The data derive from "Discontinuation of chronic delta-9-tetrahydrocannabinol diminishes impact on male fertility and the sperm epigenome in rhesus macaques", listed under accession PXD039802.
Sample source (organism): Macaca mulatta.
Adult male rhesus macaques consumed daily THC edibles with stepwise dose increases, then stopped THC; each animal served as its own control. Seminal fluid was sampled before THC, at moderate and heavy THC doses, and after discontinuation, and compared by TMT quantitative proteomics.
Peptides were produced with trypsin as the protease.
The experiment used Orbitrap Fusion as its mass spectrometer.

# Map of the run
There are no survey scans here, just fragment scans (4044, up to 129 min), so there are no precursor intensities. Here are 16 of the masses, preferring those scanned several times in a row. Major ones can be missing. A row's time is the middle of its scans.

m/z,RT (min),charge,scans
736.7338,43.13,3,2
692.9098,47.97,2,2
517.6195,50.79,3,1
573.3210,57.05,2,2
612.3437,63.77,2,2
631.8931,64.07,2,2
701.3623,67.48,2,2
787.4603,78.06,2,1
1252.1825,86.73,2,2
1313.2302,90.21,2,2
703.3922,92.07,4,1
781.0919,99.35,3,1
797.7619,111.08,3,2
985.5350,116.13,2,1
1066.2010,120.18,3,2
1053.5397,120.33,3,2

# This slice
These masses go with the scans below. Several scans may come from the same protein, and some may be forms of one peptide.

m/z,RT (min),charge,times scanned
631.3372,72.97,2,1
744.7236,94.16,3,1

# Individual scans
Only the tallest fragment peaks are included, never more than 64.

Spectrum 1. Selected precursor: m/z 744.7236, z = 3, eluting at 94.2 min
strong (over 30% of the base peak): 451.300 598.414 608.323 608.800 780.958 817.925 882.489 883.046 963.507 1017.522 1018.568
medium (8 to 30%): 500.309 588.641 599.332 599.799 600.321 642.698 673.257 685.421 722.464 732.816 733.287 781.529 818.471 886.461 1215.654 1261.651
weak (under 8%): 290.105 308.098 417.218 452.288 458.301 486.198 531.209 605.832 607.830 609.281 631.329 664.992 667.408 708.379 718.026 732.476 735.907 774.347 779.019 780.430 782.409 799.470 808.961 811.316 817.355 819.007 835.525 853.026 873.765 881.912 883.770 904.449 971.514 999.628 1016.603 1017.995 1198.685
Rank 1: (tmtpro)-YYGESLPFGDNSFK(tmtpro)
Estimated confidence: 99%
Other possibilities: none
Peak assignments: y_8-NH3++ = 599.799, y_8++ = 608.323, y_3-H2O+ = 667.408, y_3+ = 685.421, y_10++ = 708.379, y_4+ = 799.470, b_5+ = 904.449, y_6+ = 971.514, b_6+ = 1017.522, y_8+ = 1215.654, b_8+ = 1261.651

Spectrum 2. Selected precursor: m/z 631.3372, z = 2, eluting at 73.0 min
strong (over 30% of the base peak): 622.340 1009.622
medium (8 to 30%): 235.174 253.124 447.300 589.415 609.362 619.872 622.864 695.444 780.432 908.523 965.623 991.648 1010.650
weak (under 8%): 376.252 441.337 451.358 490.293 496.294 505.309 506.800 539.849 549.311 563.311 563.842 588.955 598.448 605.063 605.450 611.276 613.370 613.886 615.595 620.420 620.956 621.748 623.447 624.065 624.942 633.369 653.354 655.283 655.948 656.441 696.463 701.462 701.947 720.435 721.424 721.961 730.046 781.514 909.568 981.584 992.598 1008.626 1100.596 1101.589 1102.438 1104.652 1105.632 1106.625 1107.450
Rank 1: (tmtpro)-AAWFQTPH
Estimated confidence: 99%
Other possibilities: none
Peak assignments: y_2+ = 253.124, b_1+ = 376.252, b_2+ = 447.300, y_5-H2O+ = 611.276, p-H2O++ = 622.340, b_3+ = 633.369, b_4+ = 780.432, b_5+ = 908.523, b_7+ = 1106.625

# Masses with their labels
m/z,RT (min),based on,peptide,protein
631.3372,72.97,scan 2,(tmtpro)-AAWFQTPH,Alpha-mannosidase (G7MSI5)
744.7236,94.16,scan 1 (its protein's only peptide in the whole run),(tmtpro)-YYGESLPFGDNSFK(tmtpro),PRCP (rests on one peptide)